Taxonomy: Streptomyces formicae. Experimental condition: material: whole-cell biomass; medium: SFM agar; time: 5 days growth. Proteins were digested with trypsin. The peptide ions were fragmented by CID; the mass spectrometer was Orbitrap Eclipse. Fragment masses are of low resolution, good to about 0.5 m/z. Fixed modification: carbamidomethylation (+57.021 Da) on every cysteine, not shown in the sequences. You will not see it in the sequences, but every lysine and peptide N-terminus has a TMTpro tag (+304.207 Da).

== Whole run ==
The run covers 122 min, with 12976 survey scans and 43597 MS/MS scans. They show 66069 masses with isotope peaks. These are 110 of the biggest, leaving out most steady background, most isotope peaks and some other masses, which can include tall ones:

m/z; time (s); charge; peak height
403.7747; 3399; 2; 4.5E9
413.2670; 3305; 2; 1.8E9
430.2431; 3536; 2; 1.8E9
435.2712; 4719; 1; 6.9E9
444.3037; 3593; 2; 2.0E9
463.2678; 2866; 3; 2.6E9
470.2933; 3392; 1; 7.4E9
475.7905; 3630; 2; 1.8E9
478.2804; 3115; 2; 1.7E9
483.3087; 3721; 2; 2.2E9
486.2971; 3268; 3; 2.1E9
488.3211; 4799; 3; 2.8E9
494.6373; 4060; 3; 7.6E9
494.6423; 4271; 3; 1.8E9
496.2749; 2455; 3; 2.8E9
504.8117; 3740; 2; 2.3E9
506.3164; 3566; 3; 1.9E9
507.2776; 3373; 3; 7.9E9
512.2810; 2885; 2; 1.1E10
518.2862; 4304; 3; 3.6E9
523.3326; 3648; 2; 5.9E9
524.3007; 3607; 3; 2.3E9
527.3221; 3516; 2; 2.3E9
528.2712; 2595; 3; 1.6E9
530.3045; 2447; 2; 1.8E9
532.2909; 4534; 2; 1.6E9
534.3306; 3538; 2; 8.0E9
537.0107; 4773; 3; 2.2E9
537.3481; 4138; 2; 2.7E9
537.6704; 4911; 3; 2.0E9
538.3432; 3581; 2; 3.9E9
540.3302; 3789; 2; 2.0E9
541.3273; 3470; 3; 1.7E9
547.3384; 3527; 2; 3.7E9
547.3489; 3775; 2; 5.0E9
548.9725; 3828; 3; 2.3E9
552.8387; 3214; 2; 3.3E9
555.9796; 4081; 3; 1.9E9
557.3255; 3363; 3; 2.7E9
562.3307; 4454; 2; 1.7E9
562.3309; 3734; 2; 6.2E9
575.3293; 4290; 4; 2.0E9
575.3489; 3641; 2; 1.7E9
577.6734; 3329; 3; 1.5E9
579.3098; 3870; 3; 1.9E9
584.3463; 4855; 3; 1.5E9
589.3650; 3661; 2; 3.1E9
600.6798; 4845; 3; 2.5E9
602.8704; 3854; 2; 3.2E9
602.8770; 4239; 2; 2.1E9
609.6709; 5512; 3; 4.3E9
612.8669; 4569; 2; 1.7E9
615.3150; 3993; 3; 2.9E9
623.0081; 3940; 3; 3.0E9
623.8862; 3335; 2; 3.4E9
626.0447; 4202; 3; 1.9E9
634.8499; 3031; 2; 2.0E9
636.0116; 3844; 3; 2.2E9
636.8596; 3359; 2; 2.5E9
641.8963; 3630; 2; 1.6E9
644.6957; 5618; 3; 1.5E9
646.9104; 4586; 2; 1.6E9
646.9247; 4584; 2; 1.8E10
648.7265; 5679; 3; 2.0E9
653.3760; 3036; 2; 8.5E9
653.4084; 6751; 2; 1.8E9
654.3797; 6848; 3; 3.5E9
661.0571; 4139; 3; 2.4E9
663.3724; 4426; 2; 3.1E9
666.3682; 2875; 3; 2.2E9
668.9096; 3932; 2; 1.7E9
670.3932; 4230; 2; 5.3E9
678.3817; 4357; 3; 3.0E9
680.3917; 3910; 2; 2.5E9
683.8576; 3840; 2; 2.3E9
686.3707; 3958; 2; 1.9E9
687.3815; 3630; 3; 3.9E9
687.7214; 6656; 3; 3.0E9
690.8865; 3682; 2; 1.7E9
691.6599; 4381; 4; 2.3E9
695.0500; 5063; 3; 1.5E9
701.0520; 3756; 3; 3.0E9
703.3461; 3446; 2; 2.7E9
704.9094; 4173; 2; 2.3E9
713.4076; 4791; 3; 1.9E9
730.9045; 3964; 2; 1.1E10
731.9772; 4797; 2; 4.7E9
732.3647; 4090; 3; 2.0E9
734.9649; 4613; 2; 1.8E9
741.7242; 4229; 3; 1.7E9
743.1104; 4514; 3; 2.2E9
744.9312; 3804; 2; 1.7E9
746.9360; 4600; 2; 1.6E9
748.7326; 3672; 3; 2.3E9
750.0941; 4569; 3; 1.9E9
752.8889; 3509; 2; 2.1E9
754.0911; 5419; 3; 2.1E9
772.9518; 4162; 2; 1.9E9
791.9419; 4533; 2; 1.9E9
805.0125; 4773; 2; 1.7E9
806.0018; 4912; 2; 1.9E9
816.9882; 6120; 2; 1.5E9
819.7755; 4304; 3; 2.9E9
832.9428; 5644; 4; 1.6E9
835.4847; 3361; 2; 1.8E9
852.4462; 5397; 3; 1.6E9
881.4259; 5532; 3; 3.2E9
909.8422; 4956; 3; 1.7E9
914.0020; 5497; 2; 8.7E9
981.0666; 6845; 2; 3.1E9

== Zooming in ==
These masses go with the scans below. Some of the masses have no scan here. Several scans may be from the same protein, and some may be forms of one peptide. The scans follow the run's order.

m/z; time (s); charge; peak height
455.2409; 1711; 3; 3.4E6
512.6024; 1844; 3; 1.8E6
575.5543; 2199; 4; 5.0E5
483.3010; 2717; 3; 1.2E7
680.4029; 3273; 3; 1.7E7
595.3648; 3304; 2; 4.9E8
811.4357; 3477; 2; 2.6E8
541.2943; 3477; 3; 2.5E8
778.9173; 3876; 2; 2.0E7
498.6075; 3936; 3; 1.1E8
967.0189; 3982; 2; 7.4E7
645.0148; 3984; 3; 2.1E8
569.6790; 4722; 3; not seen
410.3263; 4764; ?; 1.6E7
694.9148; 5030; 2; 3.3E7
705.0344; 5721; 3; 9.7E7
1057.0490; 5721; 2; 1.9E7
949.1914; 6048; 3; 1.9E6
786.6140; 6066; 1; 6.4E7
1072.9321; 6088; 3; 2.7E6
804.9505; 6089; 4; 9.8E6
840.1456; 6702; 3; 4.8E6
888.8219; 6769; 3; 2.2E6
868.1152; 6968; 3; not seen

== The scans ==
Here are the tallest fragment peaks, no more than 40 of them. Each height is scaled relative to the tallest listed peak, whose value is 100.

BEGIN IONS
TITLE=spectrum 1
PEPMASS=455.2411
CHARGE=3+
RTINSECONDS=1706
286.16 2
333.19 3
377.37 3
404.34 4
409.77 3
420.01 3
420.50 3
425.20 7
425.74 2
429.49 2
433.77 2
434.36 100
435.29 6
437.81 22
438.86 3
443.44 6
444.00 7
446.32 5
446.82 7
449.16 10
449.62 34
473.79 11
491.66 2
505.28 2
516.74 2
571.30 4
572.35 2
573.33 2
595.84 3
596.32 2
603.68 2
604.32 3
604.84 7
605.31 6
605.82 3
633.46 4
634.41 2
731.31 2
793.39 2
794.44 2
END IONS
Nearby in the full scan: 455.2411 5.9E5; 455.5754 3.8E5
Proposed peptide: VTQCHTGTR
Posterior probability: 0.98
Source protein: Bifunctional protein FolD (folD, A0A291QER5)
Identified fragments: y3+ at 333.19 | y4+ at 434.36 | y5+ at 571.30 | y6+ at 731.31 | b1+ at 404.34 | b3+ at 633.46 | b4+ at 793.39 | p-H2O+++ at 449.62 | y4+ M+1 at 435.29 | b3+ M+1 at 634.41

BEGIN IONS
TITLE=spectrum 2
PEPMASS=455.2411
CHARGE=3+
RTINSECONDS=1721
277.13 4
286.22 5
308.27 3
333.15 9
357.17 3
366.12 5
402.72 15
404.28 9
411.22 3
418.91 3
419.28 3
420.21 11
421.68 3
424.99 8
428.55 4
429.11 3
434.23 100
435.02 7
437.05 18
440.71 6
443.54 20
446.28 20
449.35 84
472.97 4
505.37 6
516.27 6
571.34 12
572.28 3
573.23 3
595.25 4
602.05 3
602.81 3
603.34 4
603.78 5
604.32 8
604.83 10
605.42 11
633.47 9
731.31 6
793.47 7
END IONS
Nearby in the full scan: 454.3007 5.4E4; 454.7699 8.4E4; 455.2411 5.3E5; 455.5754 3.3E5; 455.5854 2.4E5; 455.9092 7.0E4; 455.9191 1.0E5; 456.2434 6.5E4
The same precursor as scan 1 and at about the same time. Shared peaks include that scan's b1+, b3+, b4+, y3+, y4+, y5+ and y6+.
Proposed peptide: VTQCHTGTR
Posterior probability: 0.99
Source protein: Bifunctional protein FolD (folD, A0A291QER5)
Identified fragments: y3+ at 333.15 | y4+ at 434.23 | y5+ at 571.34 | y5++ at 286.22 | y6+ at 731.31 | y6++ at 366.12 | b1+ at 404.28 | b2+ at 505.37 | b3+ at 633.47 | b4+ at 793.47 | b6++ at 516.27 | a3+ at 605.42 | p-H2O+++ at 449.35 | y5+ M+1 at 572.28

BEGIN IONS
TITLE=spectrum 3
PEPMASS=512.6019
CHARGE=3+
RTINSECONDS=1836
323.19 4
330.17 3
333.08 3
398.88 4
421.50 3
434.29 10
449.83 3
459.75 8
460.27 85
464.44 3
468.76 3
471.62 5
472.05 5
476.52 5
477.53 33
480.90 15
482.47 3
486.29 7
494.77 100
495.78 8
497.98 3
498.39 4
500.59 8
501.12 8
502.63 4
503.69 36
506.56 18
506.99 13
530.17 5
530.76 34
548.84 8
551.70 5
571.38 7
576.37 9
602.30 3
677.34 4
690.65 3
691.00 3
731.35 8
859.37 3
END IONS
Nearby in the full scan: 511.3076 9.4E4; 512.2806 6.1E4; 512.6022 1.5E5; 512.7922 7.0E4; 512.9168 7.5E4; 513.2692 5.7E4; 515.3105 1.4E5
Compared with scan 1, this peptide measures about 172.08 Da heavier. The peaks in common include scan 1's y4+, y5+ and y6+. Shifted by that mass: scan 1's b1+ to 576.37 (b3+ here).
Proposed peptide: ATVTQCHTGTR
Posterior probability: 0.99
Source protein: Bifunctional protein FolD (folD, A0A291QER5)
Identified fragments: y4+ at 434.29 | y5+ at 571.38 | y6+ at 731.35 | y7+ at 859.37 | y8++ at 480.90 | b2+ at 477.53 | b3+ at 576.37 | p-H2O+++ at 506.56

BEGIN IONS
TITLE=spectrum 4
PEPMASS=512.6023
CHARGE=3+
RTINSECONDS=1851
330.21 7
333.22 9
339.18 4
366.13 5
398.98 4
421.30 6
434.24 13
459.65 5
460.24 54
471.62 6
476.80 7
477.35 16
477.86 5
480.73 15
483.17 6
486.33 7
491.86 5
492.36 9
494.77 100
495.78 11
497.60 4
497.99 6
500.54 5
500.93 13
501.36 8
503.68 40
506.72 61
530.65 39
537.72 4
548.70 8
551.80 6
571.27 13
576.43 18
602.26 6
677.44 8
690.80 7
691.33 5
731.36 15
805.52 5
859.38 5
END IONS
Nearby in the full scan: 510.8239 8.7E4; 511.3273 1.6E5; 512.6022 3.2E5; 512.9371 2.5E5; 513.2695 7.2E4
The same precursor as scan 3 and at about the same time. The peaks in common include scan 3's b2+, b3+, y4+, y5+, y6+, y7+ and y8++.
Proposed peptide: ATVTQCHTGTR
Posterior probability: 0.99
Source protein: Bifunctional protein FolD (folD, A0A291QER5)
Identified fragments: y3+ at 333.22 | y4+ at 434.24 | y5+ at 571.27 | y6+ at 731.36 | y6++ at 366.13 | y7+ at 859.38 | y8++ at 480.73 | y9++ at 530.65 | b2+ at 477.35 | b3+ at 576.43 | b4+ at 677.44 | b5+ at 805.52 | b7++ at 551.80 | b8++ at 602.26 | p-H2O+++ at 506.72

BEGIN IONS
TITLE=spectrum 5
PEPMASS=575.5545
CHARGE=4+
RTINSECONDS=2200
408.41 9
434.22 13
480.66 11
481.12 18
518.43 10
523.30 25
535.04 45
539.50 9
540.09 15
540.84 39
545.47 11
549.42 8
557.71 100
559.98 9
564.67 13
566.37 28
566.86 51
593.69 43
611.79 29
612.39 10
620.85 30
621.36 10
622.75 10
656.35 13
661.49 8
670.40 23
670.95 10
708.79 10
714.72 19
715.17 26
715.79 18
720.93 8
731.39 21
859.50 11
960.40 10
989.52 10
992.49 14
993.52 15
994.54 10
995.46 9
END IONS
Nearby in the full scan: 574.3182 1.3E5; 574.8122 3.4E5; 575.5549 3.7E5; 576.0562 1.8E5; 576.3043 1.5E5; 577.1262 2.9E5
Relative to scan 4, the neutral mass is about 763.40 Da heavier. Recurring here: scan 4's y4+, y6+, y7+ and y8++.
Proposed peptide: KSEN[Deamidated]ATVTQCHTGTR
Posterior probability: 0.95
Source protein: Bifunctional protein FolD (folD, A0A291QER5)
Identified fragments: y4+ at 434.22 | y6+ at 731.39 | y7+ at 859.50 | y8+ at 960.40 | y8++ at 481.12 | b4++ at 535.04 | b6++ at 620.85 | b7++ at 670.40 | b8++ at 720.93

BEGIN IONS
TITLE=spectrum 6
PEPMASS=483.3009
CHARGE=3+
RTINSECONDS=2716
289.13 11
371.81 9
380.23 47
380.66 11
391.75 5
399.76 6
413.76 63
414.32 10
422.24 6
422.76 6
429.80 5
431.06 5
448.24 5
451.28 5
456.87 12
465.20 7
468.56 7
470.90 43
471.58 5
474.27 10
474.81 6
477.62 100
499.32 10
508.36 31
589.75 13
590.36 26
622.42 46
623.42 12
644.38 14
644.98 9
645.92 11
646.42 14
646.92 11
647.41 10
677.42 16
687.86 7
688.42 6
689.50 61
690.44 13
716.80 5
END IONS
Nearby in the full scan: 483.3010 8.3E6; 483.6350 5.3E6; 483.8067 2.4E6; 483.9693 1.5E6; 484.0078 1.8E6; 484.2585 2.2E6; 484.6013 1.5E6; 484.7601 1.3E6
Proposed peptide: TIAVHNGK
Posterior probability: 0.99
Source protein: Small ribosomal subunit protein uS19 (rpsS, A0A291QE89)
Identified fragments: y1+ at 451.28 | y2+ at 508.36 | y3+ at 622.42 | y4++ at 380.23 | y5++ at 429.80 | b3+ at 590.36 | b4+ at 689.50 | b5++ at 413.76 | b6++ at 470.90 | b7++ at 499.32 | p-H2O+++ at 477.62 | y3+ M+1 at 623.42 | b4+ M+1 at 690.44

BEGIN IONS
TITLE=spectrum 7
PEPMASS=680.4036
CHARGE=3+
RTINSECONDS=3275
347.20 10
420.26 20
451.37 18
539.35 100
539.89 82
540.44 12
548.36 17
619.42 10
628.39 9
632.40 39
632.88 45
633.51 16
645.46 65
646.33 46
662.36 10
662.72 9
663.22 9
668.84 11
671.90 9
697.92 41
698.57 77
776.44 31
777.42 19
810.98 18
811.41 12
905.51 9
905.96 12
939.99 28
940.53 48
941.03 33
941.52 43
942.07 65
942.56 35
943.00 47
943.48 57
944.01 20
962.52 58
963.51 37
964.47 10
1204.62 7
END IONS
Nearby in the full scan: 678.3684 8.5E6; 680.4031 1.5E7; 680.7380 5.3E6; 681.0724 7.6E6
Proposed peptide: DAGLDADKPPK
Posterior probability: 0.99
Source protein: Extracellular solute-binding protein, family 1 (KY5_7383, A0A291QL28)
Identified fragments: y1+ at 451.37 | y3+ at 645.46 | y6++ at 632.88 | y10++ at 810.98 | b1+ at 420.26 | b5+ at 776.44 | b7+ at 962.52 | b8++ at 697.92 | y3-NH3+ at 628.39 | y2+ or b3+ at 548.36 | b5+ M+1 at 777.42 | b7+ M+1 at 963.51

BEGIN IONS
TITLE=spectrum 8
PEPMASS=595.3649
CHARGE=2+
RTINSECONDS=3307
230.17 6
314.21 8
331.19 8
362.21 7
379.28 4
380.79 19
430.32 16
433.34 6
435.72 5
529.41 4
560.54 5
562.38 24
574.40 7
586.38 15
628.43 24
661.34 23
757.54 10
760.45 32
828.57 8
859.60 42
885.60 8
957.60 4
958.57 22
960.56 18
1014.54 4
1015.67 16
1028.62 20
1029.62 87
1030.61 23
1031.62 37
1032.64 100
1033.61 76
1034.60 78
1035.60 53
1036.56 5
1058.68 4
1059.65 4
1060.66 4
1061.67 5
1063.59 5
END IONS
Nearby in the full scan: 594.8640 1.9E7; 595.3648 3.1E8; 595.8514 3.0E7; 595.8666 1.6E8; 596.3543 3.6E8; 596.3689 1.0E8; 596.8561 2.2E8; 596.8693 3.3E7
Proposed peptide: GAEVVVVGR
Posterior probability: 0.99
Source protein: Bifunctional protein FolD (folD, A0A291QER5)
Identified fragments: y3+ at 331.19 | y4+ at 430.32 | y5+ at 529.41 | y6+ at 628.43 | y7+ at 757.54 | y7++ at 379.28 | y8+ at 828.57 | b1+ at 362.21 | b2+ at 433.34 | b3+ at 562.38 | b4+ at 661.34 | b5+ at 760.45 | b6+ at 859.60 | b7+ at 958.57 | b8+ at 1015.67 | y3-NH3+ at 314.21 | p-H2O++ at 586.38

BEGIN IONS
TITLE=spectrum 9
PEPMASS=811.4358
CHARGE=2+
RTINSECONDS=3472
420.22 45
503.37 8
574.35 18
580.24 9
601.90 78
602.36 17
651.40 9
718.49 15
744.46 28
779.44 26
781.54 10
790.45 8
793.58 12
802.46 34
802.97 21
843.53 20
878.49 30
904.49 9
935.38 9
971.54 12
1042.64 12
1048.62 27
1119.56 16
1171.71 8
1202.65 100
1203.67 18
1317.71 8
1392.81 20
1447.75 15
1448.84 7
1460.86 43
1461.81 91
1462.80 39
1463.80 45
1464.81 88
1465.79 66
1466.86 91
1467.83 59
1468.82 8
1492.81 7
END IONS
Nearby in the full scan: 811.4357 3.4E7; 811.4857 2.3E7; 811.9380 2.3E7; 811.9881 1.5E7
Proposed peptide: DCAQVGIASIQR
Posterior probability: 0.99
Source protein: Bifunctional protein FolD (folD, A0A291QER5)
Identified fragments: y4+ at 503.37 | y5+ at 574.35 | y7+ at 744.46 | y8+ at 843.53 | y9+ at 971.54 | y10+ at 1042.64 | y11+ at 1202.65 | y11++ at 601.90 | b1+ at 420.22 | b2+ at 580.24 | b3+ at 651.40 | b4+ at 779.44 | b5+ at 878.49 | b6+ at 935.38 | b7+ at 1048.62 | b8+ at 1119.56 | b11+ at 1447.75 | p-H2O++ at 802.46 | y11+ M+1 at 1203.67 | b11+ M+1 at 1448.84

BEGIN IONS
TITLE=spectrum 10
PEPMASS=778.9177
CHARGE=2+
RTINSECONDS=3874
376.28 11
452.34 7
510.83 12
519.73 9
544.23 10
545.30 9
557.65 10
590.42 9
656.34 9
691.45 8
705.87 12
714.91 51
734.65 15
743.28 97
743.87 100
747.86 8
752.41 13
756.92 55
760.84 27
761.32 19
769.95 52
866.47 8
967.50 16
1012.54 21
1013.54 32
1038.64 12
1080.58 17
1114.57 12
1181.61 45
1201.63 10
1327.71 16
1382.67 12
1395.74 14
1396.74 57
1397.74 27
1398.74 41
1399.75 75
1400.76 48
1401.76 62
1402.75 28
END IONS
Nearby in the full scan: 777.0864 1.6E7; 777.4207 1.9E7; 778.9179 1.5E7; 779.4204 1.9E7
Proposed peptide: ATLTYTTYYR
Posterior probability: 0.90
Source protein: Nucleotide pyrophosphatase (KY5_2995c, A0A291Q963)
Identified fragments: y6+ at 866.47 | y7+ at 967.50 | y8+ at 1080.58 | y9+ at 1181.61 | b1+ at 376.28 | b3+ at 590.42 | b4+ at 691.45 | b9+ at 1382.67 | b7-H2O+ at 1038.64 | b8-H2O+ at 1201.63 | p-H2O++ at 769.95

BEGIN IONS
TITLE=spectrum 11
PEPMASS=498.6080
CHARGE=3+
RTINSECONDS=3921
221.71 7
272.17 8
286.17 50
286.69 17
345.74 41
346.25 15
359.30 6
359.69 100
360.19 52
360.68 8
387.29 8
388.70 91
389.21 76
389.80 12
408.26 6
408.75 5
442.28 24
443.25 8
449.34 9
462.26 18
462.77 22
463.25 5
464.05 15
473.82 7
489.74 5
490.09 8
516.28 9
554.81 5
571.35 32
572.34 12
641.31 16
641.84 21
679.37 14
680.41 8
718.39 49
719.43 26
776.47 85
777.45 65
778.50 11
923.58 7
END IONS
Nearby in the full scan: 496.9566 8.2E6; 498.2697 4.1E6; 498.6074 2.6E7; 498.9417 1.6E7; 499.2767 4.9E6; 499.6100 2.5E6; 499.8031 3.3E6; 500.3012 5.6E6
Proposed peptide: HEFPYEIVR
Posterior probability: 0.99
Source protein: Acyl-CoA dehydrogenase family protein (J4032_30890, A0ABY3WRL6)
Identified fragments: y3+ at 387.29 | y4+ at 516.28 | y5+ at 679.37 | y6+ at 776.47 | y6++ at 388.70 | y7+ at 923.58 | y7++ at 462.26 | b1+ at 442.28 | b1++ at 221.71 | b2+ at 571.35 | b2++ at 286.17 | b3+ at 718.39 | b3++ at 359.69 | b4++ at 408.26 | b5++ at 489.74 | b1+ M+1 at 443.25 | b2+ M+1 at 572.34 | y5+ M+1 at 680.41 | b3+ M+1 at 719.43

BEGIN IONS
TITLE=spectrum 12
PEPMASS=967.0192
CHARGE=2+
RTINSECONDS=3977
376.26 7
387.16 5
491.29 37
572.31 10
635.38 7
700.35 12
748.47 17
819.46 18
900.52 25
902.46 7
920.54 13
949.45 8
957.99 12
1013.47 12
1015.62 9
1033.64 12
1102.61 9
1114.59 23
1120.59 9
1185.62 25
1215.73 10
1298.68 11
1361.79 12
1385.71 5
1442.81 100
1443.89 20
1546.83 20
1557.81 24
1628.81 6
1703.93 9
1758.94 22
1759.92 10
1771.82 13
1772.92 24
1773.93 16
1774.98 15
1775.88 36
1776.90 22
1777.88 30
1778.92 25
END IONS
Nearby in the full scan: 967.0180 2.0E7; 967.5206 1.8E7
Proposed peptide: ADGSLATLSIQGQPDR
Posterior probability: 0.99
Source protein: OpcA, an allosteric effector of glucose-6-phosphate dehydrogenase, actinobacterial (KY5_1862, A0A291Q515)
Identified fragments: y3+ at 387.16 | y5+ at 572.31 | y6+ at 700.35 | y8+ at 900.52 | y9+ at 1013.47 | y10+ at 1114.59 | y11+ at 1185.62 | y12+ at 1298.68 | y13+ at 1385.71 | y14+ at 1442.81 | y15+ at 1557.81 | b1+ at 376.26 | b2+ at 491.29 | b4+ at 635.38 | b5+ at 748.47 | b6+ at 819.46 | b7+ at 920.54 | b8+ at 1033.64 | b9+ at 1120.59 | b11+ at 1361.79 | b13+ at 1546.83 | b15+ at 1758.94 | b7-H2O+ at 902.46 | b8-H2O+ at 1015.62 | b9-H2O+ at 1102.61 | b10-H2O+ at 1215.73 | p-H2O++ at 957.99 | y14+ M+1 at 1443.89 | b15+ M+1 at 1759.92

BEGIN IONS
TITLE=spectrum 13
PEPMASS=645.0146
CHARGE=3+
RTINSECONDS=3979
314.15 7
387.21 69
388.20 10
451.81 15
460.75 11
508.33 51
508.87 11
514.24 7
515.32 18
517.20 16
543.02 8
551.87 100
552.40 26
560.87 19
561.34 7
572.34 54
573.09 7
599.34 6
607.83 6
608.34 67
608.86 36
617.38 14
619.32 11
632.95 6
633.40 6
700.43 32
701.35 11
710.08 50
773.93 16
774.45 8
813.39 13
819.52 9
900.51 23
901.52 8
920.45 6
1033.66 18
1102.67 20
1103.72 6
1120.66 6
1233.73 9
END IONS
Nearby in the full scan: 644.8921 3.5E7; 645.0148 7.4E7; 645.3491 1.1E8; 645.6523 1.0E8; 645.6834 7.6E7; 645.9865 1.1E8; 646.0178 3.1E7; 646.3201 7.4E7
The same neutral mass as scan 12, at another charge and at about the same time. Shared peaks include scan 12's b6+, b7+, b8+, b9+, y3+, y5+, y6+ and y8+.
Proposed peptide: ADGSLATLSIQGQPDR
Posterior probability: 0.99
Source protein: OpcA, an allosteric effector of glucose-6-phosphate dehydrogenase, actinobacterial (KY5_1862, A0A291Q515)
Identified fragments: y3+ at 387.21 | y4+ at 515.32 | y5+ at 572.34 | y6+ at 700.43 | y7+ at 813.39 | y8+ at 900.51 | b6+ at 819.52 | b7+ at 920.45 | b8+ at 1033.66 | b8++ at 517.20 | b9+ at 1120.66 | b9++ at 560.87 | b10+ at 1233.73 | b12++ at 710.08 | b13++ at 773.93 | b8-H2O++ at 508.33 | b9-H2O+ at 1102.67 | b9-H2O++ at 551.87 | b10-H2O++ at 608.34 | b4-H2O+ or b10++ at 617.38 | y3+ M+1 at 388.20 | y6+ M+1 at 701.35 | y8+ M+1 at 901.52 | b9-H2O+ M+1 at 1103.72

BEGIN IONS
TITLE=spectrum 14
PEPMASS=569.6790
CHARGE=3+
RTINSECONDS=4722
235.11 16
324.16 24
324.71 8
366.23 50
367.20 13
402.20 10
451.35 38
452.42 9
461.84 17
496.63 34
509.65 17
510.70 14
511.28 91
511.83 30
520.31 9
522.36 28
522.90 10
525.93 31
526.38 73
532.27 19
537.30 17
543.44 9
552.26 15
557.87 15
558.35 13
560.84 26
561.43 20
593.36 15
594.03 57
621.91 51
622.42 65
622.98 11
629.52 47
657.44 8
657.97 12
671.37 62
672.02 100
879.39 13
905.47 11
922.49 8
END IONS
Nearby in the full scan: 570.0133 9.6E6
Proposed peptide: RADIIVAAAGVPHL
Posterior probability: 0.30
Source protein: Bifunctional protein FolD (folD, A0A291QER5), if the peptide is right
Identified fragments: y3+ at 366.23 | y5+ at 522.36 | y6+ at 593.36 | b2+ at 532.27 | b8++ at 557.87 | b10++ at 621.91 | b11++ at 671.37 | b13+++ at 526.38 | y3+ M+1 at 367.20

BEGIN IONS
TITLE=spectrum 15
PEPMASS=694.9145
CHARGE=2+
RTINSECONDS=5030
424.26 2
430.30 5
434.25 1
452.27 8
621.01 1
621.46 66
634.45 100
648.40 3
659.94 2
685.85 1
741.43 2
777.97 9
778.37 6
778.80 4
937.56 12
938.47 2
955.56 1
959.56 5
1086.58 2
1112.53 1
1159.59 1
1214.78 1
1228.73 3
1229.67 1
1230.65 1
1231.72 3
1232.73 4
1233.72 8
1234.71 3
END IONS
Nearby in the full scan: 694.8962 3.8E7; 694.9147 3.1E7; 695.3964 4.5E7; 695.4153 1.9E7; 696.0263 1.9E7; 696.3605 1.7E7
Proposed peptide: FPVPVDAALR
Posterior probability: 0.90
Source protein: SUKH-3 domain containing protein (KY5_3322, A0A291Q966)
Identified fragments: y4+ at 430.30 | y9+ at 937.56 | b1+ at 452.27 | b3+ at 648.40 | b6+ at 959.56 | a1+ at 424.26 | y9+ M+1 at 938.47

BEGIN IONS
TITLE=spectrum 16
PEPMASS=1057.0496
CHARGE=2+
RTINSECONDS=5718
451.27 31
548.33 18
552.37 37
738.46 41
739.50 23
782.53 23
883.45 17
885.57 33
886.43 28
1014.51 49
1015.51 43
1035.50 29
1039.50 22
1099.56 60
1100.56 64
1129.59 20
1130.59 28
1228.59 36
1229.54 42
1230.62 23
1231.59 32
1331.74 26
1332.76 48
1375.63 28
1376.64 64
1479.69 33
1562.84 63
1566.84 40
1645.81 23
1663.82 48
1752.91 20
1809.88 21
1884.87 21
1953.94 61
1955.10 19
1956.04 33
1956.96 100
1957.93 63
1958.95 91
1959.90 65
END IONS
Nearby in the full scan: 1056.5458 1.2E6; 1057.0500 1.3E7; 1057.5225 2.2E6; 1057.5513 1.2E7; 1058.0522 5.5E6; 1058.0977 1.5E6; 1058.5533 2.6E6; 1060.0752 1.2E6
Proposed peptide: GWSFTTDEFWTK
Posterior probability: 0.99
Source protein: Nucleotide pyrophosphatase (KY5_2995c, A0A291Q963)
Identified fragments: y1+ at 451.27 | y2+ at 552.37 | y3+ at 738.46 | y4+ at 885.57 | y5+ at 1014.51 | y6+ at 1129.59 | y7+ at 1230.62 | y8+ at 1331.74 | b2+ at 548.33 | b4+ at 782.53 | b5+ at 883.45 | b7+ at 1099.56 | b8+ at 1228.59 | b9+ at 1375.63 | y3+ M+1 at 739.50

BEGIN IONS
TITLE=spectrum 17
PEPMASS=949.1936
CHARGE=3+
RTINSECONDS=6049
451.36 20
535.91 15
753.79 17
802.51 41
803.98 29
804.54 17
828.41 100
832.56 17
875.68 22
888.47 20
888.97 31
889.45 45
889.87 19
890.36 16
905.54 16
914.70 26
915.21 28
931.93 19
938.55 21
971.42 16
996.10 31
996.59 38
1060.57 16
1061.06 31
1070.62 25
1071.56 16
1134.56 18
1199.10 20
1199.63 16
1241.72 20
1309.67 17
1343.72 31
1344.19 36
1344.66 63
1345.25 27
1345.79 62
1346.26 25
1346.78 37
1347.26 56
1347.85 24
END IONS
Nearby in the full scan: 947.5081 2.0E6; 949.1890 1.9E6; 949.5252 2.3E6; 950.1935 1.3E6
Proposed peptide: ANFKPYFEGLVDEFEK
Posterior probability: 0.90
Source protein: Extracellular solute-binding protein, family 1 (KY5_7383, A0A291QL28)
Identified fragments: y1+ at 451.36 | y5+ at 971.42 | y6+ at 1070.62 | y12++ at 889.45 | b10++ at 888.47 | b13++ at 1060.57 | y6+ M+1 at 1071.56

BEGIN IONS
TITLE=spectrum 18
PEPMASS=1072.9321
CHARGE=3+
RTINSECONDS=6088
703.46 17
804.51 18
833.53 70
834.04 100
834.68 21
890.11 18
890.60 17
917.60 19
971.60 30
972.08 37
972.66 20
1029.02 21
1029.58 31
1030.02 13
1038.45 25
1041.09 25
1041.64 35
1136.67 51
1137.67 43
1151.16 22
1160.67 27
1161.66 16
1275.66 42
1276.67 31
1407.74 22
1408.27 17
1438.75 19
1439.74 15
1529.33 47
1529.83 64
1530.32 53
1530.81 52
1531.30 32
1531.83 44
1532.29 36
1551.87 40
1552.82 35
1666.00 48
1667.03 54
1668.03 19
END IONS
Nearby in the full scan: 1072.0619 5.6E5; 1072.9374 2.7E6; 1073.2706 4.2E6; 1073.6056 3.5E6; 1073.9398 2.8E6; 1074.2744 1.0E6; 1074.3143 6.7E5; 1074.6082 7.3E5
Proposed peptide: VEGLTLGADDYLPKPFAYAELVAR
Posterior probability: 0.90
Source protein: Two-component response regulator (KY5_7446, A0A291QLV7)
Identified fragments: y10+ at 1136.67 | y12+ at 1666.00 | y12++ at 833.53 | y13++ at 890.11 | y14++ at 971.60 | y15++ at 1029.02 | y23++ at 1407.74 | b4+ at 703.46 | b5+ at 804.51 | b6+ at 917.60 | b9+ at 1160.67 | b10+ at 1275.66 | b11+ at 1438.75 | b12+ at 1551.87 | b14++ at 1041.09 | y10+ M+1 at 1137.67 | b9+ M+1 at 1161.66 | b10+ M+1 at 1276.67 | b11+ M+1 at 1439.74 | b12+ M+1 at 1552.82 | y12+ M+1 at 1667.03

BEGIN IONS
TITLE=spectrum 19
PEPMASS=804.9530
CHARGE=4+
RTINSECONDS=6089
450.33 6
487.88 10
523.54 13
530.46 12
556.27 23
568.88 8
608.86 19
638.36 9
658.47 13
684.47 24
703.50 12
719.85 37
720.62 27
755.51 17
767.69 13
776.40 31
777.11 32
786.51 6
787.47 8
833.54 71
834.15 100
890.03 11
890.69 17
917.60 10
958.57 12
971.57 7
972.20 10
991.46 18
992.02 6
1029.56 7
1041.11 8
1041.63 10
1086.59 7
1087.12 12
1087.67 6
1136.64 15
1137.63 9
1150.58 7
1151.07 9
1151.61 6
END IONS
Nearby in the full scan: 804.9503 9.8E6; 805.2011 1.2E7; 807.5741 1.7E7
The same neutral mass as scan 18, at another charge and at about the same time. Recurring here: scan 18's b4+, b6+, b14++, y10+, y12++, y13++ and y14++.
Proposed peptide: VEGLTLGADDYLPKPFAYAELVAR
Posterior probability: 0.90
Source protein: Two-component response regulator (KY5_7446, A0A291QLV7)
Identified fragments: y6+ at 658.47 | y10+ at 1136.64 | y10++ at 568.88 | y12++ at 833.54 | y12+++ at 556.27 | y13++ at 890.03 | y14++ at 971.57 | y15++ at 1029.56 | y16++ at 1086.59 | y18++ at 1151.07 | b4+ at 703.50 | b6+ at 917.60 | b8++ at 523.54 | b11++ at 719.85 | b12++ at 776.40 | b14++ at 1041.11 | b5-H2O+ at 786.51 | b12-H2O++ or y18+++ at 767.69 | y10+ M+1 at 1137.63

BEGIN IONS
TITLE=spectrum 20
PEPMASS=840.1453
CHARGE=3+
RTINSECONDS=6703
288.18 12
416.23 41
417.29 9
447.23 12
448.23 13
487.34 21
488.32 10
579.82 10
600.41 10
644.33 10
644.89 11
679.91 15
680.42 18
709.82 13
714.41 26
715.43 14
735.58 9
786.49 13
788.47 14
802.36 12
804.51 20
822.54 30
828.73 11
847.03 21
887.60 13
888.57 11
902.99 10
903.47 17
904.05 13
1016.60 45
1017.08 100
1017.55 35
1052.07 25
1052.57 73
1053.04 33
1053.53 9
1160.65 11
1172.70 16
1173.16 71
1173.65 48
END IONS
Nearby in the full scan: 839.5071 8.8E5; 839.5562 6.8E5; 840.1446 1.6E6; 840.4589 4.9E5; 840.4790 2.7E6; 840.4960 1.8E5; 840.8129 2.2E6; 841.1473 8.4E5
Proposed peptide: TIVGLVGDVEAFDALNLAQLR
Posterior probability: 0.90
Source protein: 2-keto-3-deoxy-D-arabino-heptulosonate-7-phosphate synthase I beta (KY5_7400, A0A291QLH8)
Identified fragments: y2+ at 288.18 | y3+ at 416.23 | y4+ at 487.34 | y5+ at 600.41 | y6+ at 714.41 | y10+ at 1160.65 | b5+ at 788.47 | b6+ at 887.60 | b9++ at 579.82 | b10++ at 644.33 | b11++ at 679.91 | b15++ at 903.47 | b17++ at 1016.60 | b18++ at 1052.57 | b20++ at 1172.70 | y3+ M+1 at 417.29 | y6+ M+1 at 715.43

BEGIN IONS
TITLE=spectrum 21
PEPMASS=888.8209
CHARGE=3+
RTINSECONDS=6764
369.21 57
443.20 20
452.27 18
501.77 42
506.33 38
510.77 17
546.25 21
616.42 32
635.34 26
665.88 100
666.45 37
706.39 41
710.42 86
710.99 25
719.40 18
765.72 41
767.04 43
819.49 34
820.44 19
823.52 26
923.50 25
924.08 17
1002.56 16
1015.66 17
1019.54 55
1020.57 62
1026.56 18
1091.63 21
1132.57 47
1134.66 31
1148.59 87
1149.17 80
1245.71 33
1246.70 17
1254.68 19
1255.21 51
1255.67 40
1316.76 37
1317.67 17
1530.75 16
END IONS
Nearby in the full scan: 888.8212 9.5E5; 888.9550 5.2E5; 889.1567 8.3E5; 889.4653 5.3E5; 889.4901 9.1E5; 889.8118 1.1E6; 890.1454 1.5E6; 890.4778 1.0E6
Proposed peptide: ADLDTTVAGTVALLEALAEHPPR
Posterior probability: 0.99
Source protein: UDP-glucose 4-epimerase (KY5_0009c, A0A291Q0J9)
Identified fragments: y3+ at 369.21 | y4+ at 506.33 | y5+ at 635.34 | y6+ at 706.39 | y7+ at 819.49 | y9+ at 1019.54 | y10+ at 1132.57 | y12+ at 1316.76 | b4+ at 719.40 | b7+ at 1020.57 | b8+ at 1091.63 | b8++ at 546.25 | b12++ at 710.42 | b13++ at 767.04 | b18++ at 1015.66 | b11-H2O++ at 665.88 | b16++ or y18++ at 923.50 | b7-H2O+ or y9-NH3+ at 1002.56 | b9+ or b20++ at 1148.59 | y11+ or b22++ at 1245.71 | y12+ M+1 at 1317.67

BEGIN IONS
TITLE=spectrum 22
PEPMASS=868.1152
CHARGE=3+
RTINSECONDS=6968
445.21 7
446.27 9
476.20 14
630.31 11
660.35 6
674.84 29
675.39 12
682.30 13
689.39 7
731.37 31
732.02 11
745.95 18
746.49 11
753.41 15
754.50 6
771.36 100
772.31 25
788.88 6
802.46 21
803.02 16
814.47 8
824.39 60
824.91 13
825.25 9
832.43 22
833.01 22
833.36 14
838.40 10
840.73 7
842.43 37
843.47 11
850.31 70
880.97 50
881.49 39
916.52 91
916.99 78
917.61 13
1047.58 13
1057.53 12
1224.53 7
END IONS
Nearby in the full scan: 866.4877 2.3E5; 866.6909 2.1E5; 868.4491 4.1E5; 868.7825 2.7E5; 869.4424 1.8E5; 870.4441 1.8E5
Proposed peptide: DGITAWVTEALDALAPGGASGPASA
Posterior probability: 0.60
Source protein: ATP-dependent Clp protease ATP-binding subunit ClpA (KY5_6969c, A0A291QKD4), if the peptide is right
Identified fragments: y10+ at 771.36 | y11+ at 842.43 | b7+ at 1047.58 | b11++ at 731.37 | b12++ at 788.88 | b13++ at 824.39 | b14++ at 880.97 | b15++ at 916.52 | b19++ at 1057.53 | y10-H2O+ at 753.41 | y10-H2O+ M+1 at 754.50 | y10+ M+1 at 772.31 | y11+ M+1 at 843.47

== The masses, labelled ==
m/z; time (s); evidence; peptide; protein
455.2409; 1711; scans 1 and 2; VTQCHTGTR; folD
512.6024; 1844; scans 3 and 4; ATVTQCHTGTR; folD
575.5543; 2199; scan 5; KSEN[Deamidated]ATVTQCHTGTR; folD
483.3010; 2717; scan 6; TIAVHNGK; rpsS
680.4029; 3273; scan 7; DAGLDADKPPK; Extracellular solute-binding protein, family 1 (A0A291QL28)
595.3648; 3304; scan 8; GAEVVVVGR; folD
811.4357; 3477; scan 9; DCAQVGIASIQR; folD
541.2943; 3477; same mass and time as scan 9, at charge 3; DCAQVGIASIQR; folD
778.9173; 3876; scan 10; ATLTYTTYYR; Nucleotide pyrophosphatase (A0A291Q963)
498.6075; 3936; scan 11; HEFPYEIVR; Acyl-CoA dehydrogenase family protein (A0ABY3WRL6)
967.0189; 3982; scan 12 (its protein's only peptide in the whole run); ADGSLATLSIQGQPDR; OpcA, an allosteric effector of glucose-6-phosphate dehydrogenase, actinobacterial (A0A291Q515) (rests on one peptide)
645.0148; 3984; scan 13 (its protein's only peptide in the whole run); ADGSLATLSIQGQPDR; OpcA, an allosteric effector of glucose-6-phosphate dehydrogenase, actinobacterial (A0A291Q515) (rests on one peptide)
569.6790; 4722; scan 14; RADIIVAAAGVPHL (only a guess); folD, if the peptide is right
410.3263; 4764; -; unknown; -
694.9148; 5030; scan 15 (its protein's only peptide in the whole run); FPVPVDAALR; SUKH-3 domain containing protein (A0A291Q966) (rests on one peptide)
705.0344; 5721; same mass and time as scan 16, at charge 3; GWSFTTDEFWTK; Nucleotide pyrophosphatase (A0A291Q963)
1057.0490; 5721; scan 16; GWSFTTDEFWTK; Nucleotide pyrophosphatase (A0A291Q963)
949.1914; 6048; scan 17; ANFKPYFEGLVDEFEK; Extracellular solute-binding protein, family 1 (A0A291QL28)
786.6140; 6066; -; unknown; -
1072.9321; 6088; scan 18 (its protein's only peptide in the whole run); VEGLTLGADDYLPKPFAYAELVAR; Two-component response regulator (A0A291QLV7) (rests on one peptide)
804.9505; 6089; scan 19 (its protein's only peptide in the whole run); VEGLTLGADDYLPKPFAYAELVAR; Two-component response regulator (A0A291QLV7) (rests on one peptide)
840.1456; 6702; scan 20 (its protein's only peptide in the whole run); TIVGLVGDVEAFDALNLAQLR; 2-keto-3-deoxy-D-arabino-heptulosonate-7-phosphate synthase I beta (A0A291QLH8) (rests on one peptide)
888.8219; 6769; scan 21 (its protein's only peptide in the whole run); ADLDTTVAGTVALLEALAEHPPR; UDP-glucose 4-epimerase (A0A291Q0J9) (rests on one peptide)
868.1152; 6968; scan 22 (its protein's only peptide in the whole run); DGITAWVTEALDALAPGGASGPASA (uncertain); ATP-dependent Clp protease ATP-binding subunit ClpA (A0A291QKD4), if the peptide is right (rests on one peptide)

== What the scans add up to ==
- Scans 1, 2, 3, 4, 5, 8 and 9: 5 peptides of Bifunctional protein FolD (folD, A0A291QER5). These scans cover residues 56-67, 158-166 and 181-195 of its 284 residues. Scan 14 may belong here too.
- Scans 7 and 17: 2 peptides of Extracellular solute-binding protein, family 1 (KY5_7383, A0A291QL28). These scans cover residues 54-69 and 170-180 of its 431 residues.
- Scans 10 and 16: 2 peptides of Nucleotide pyrophosphatase (KY5_2995c, A0A291Q963). These scans cover residues 356-367 and 418-427 of its 497 residues.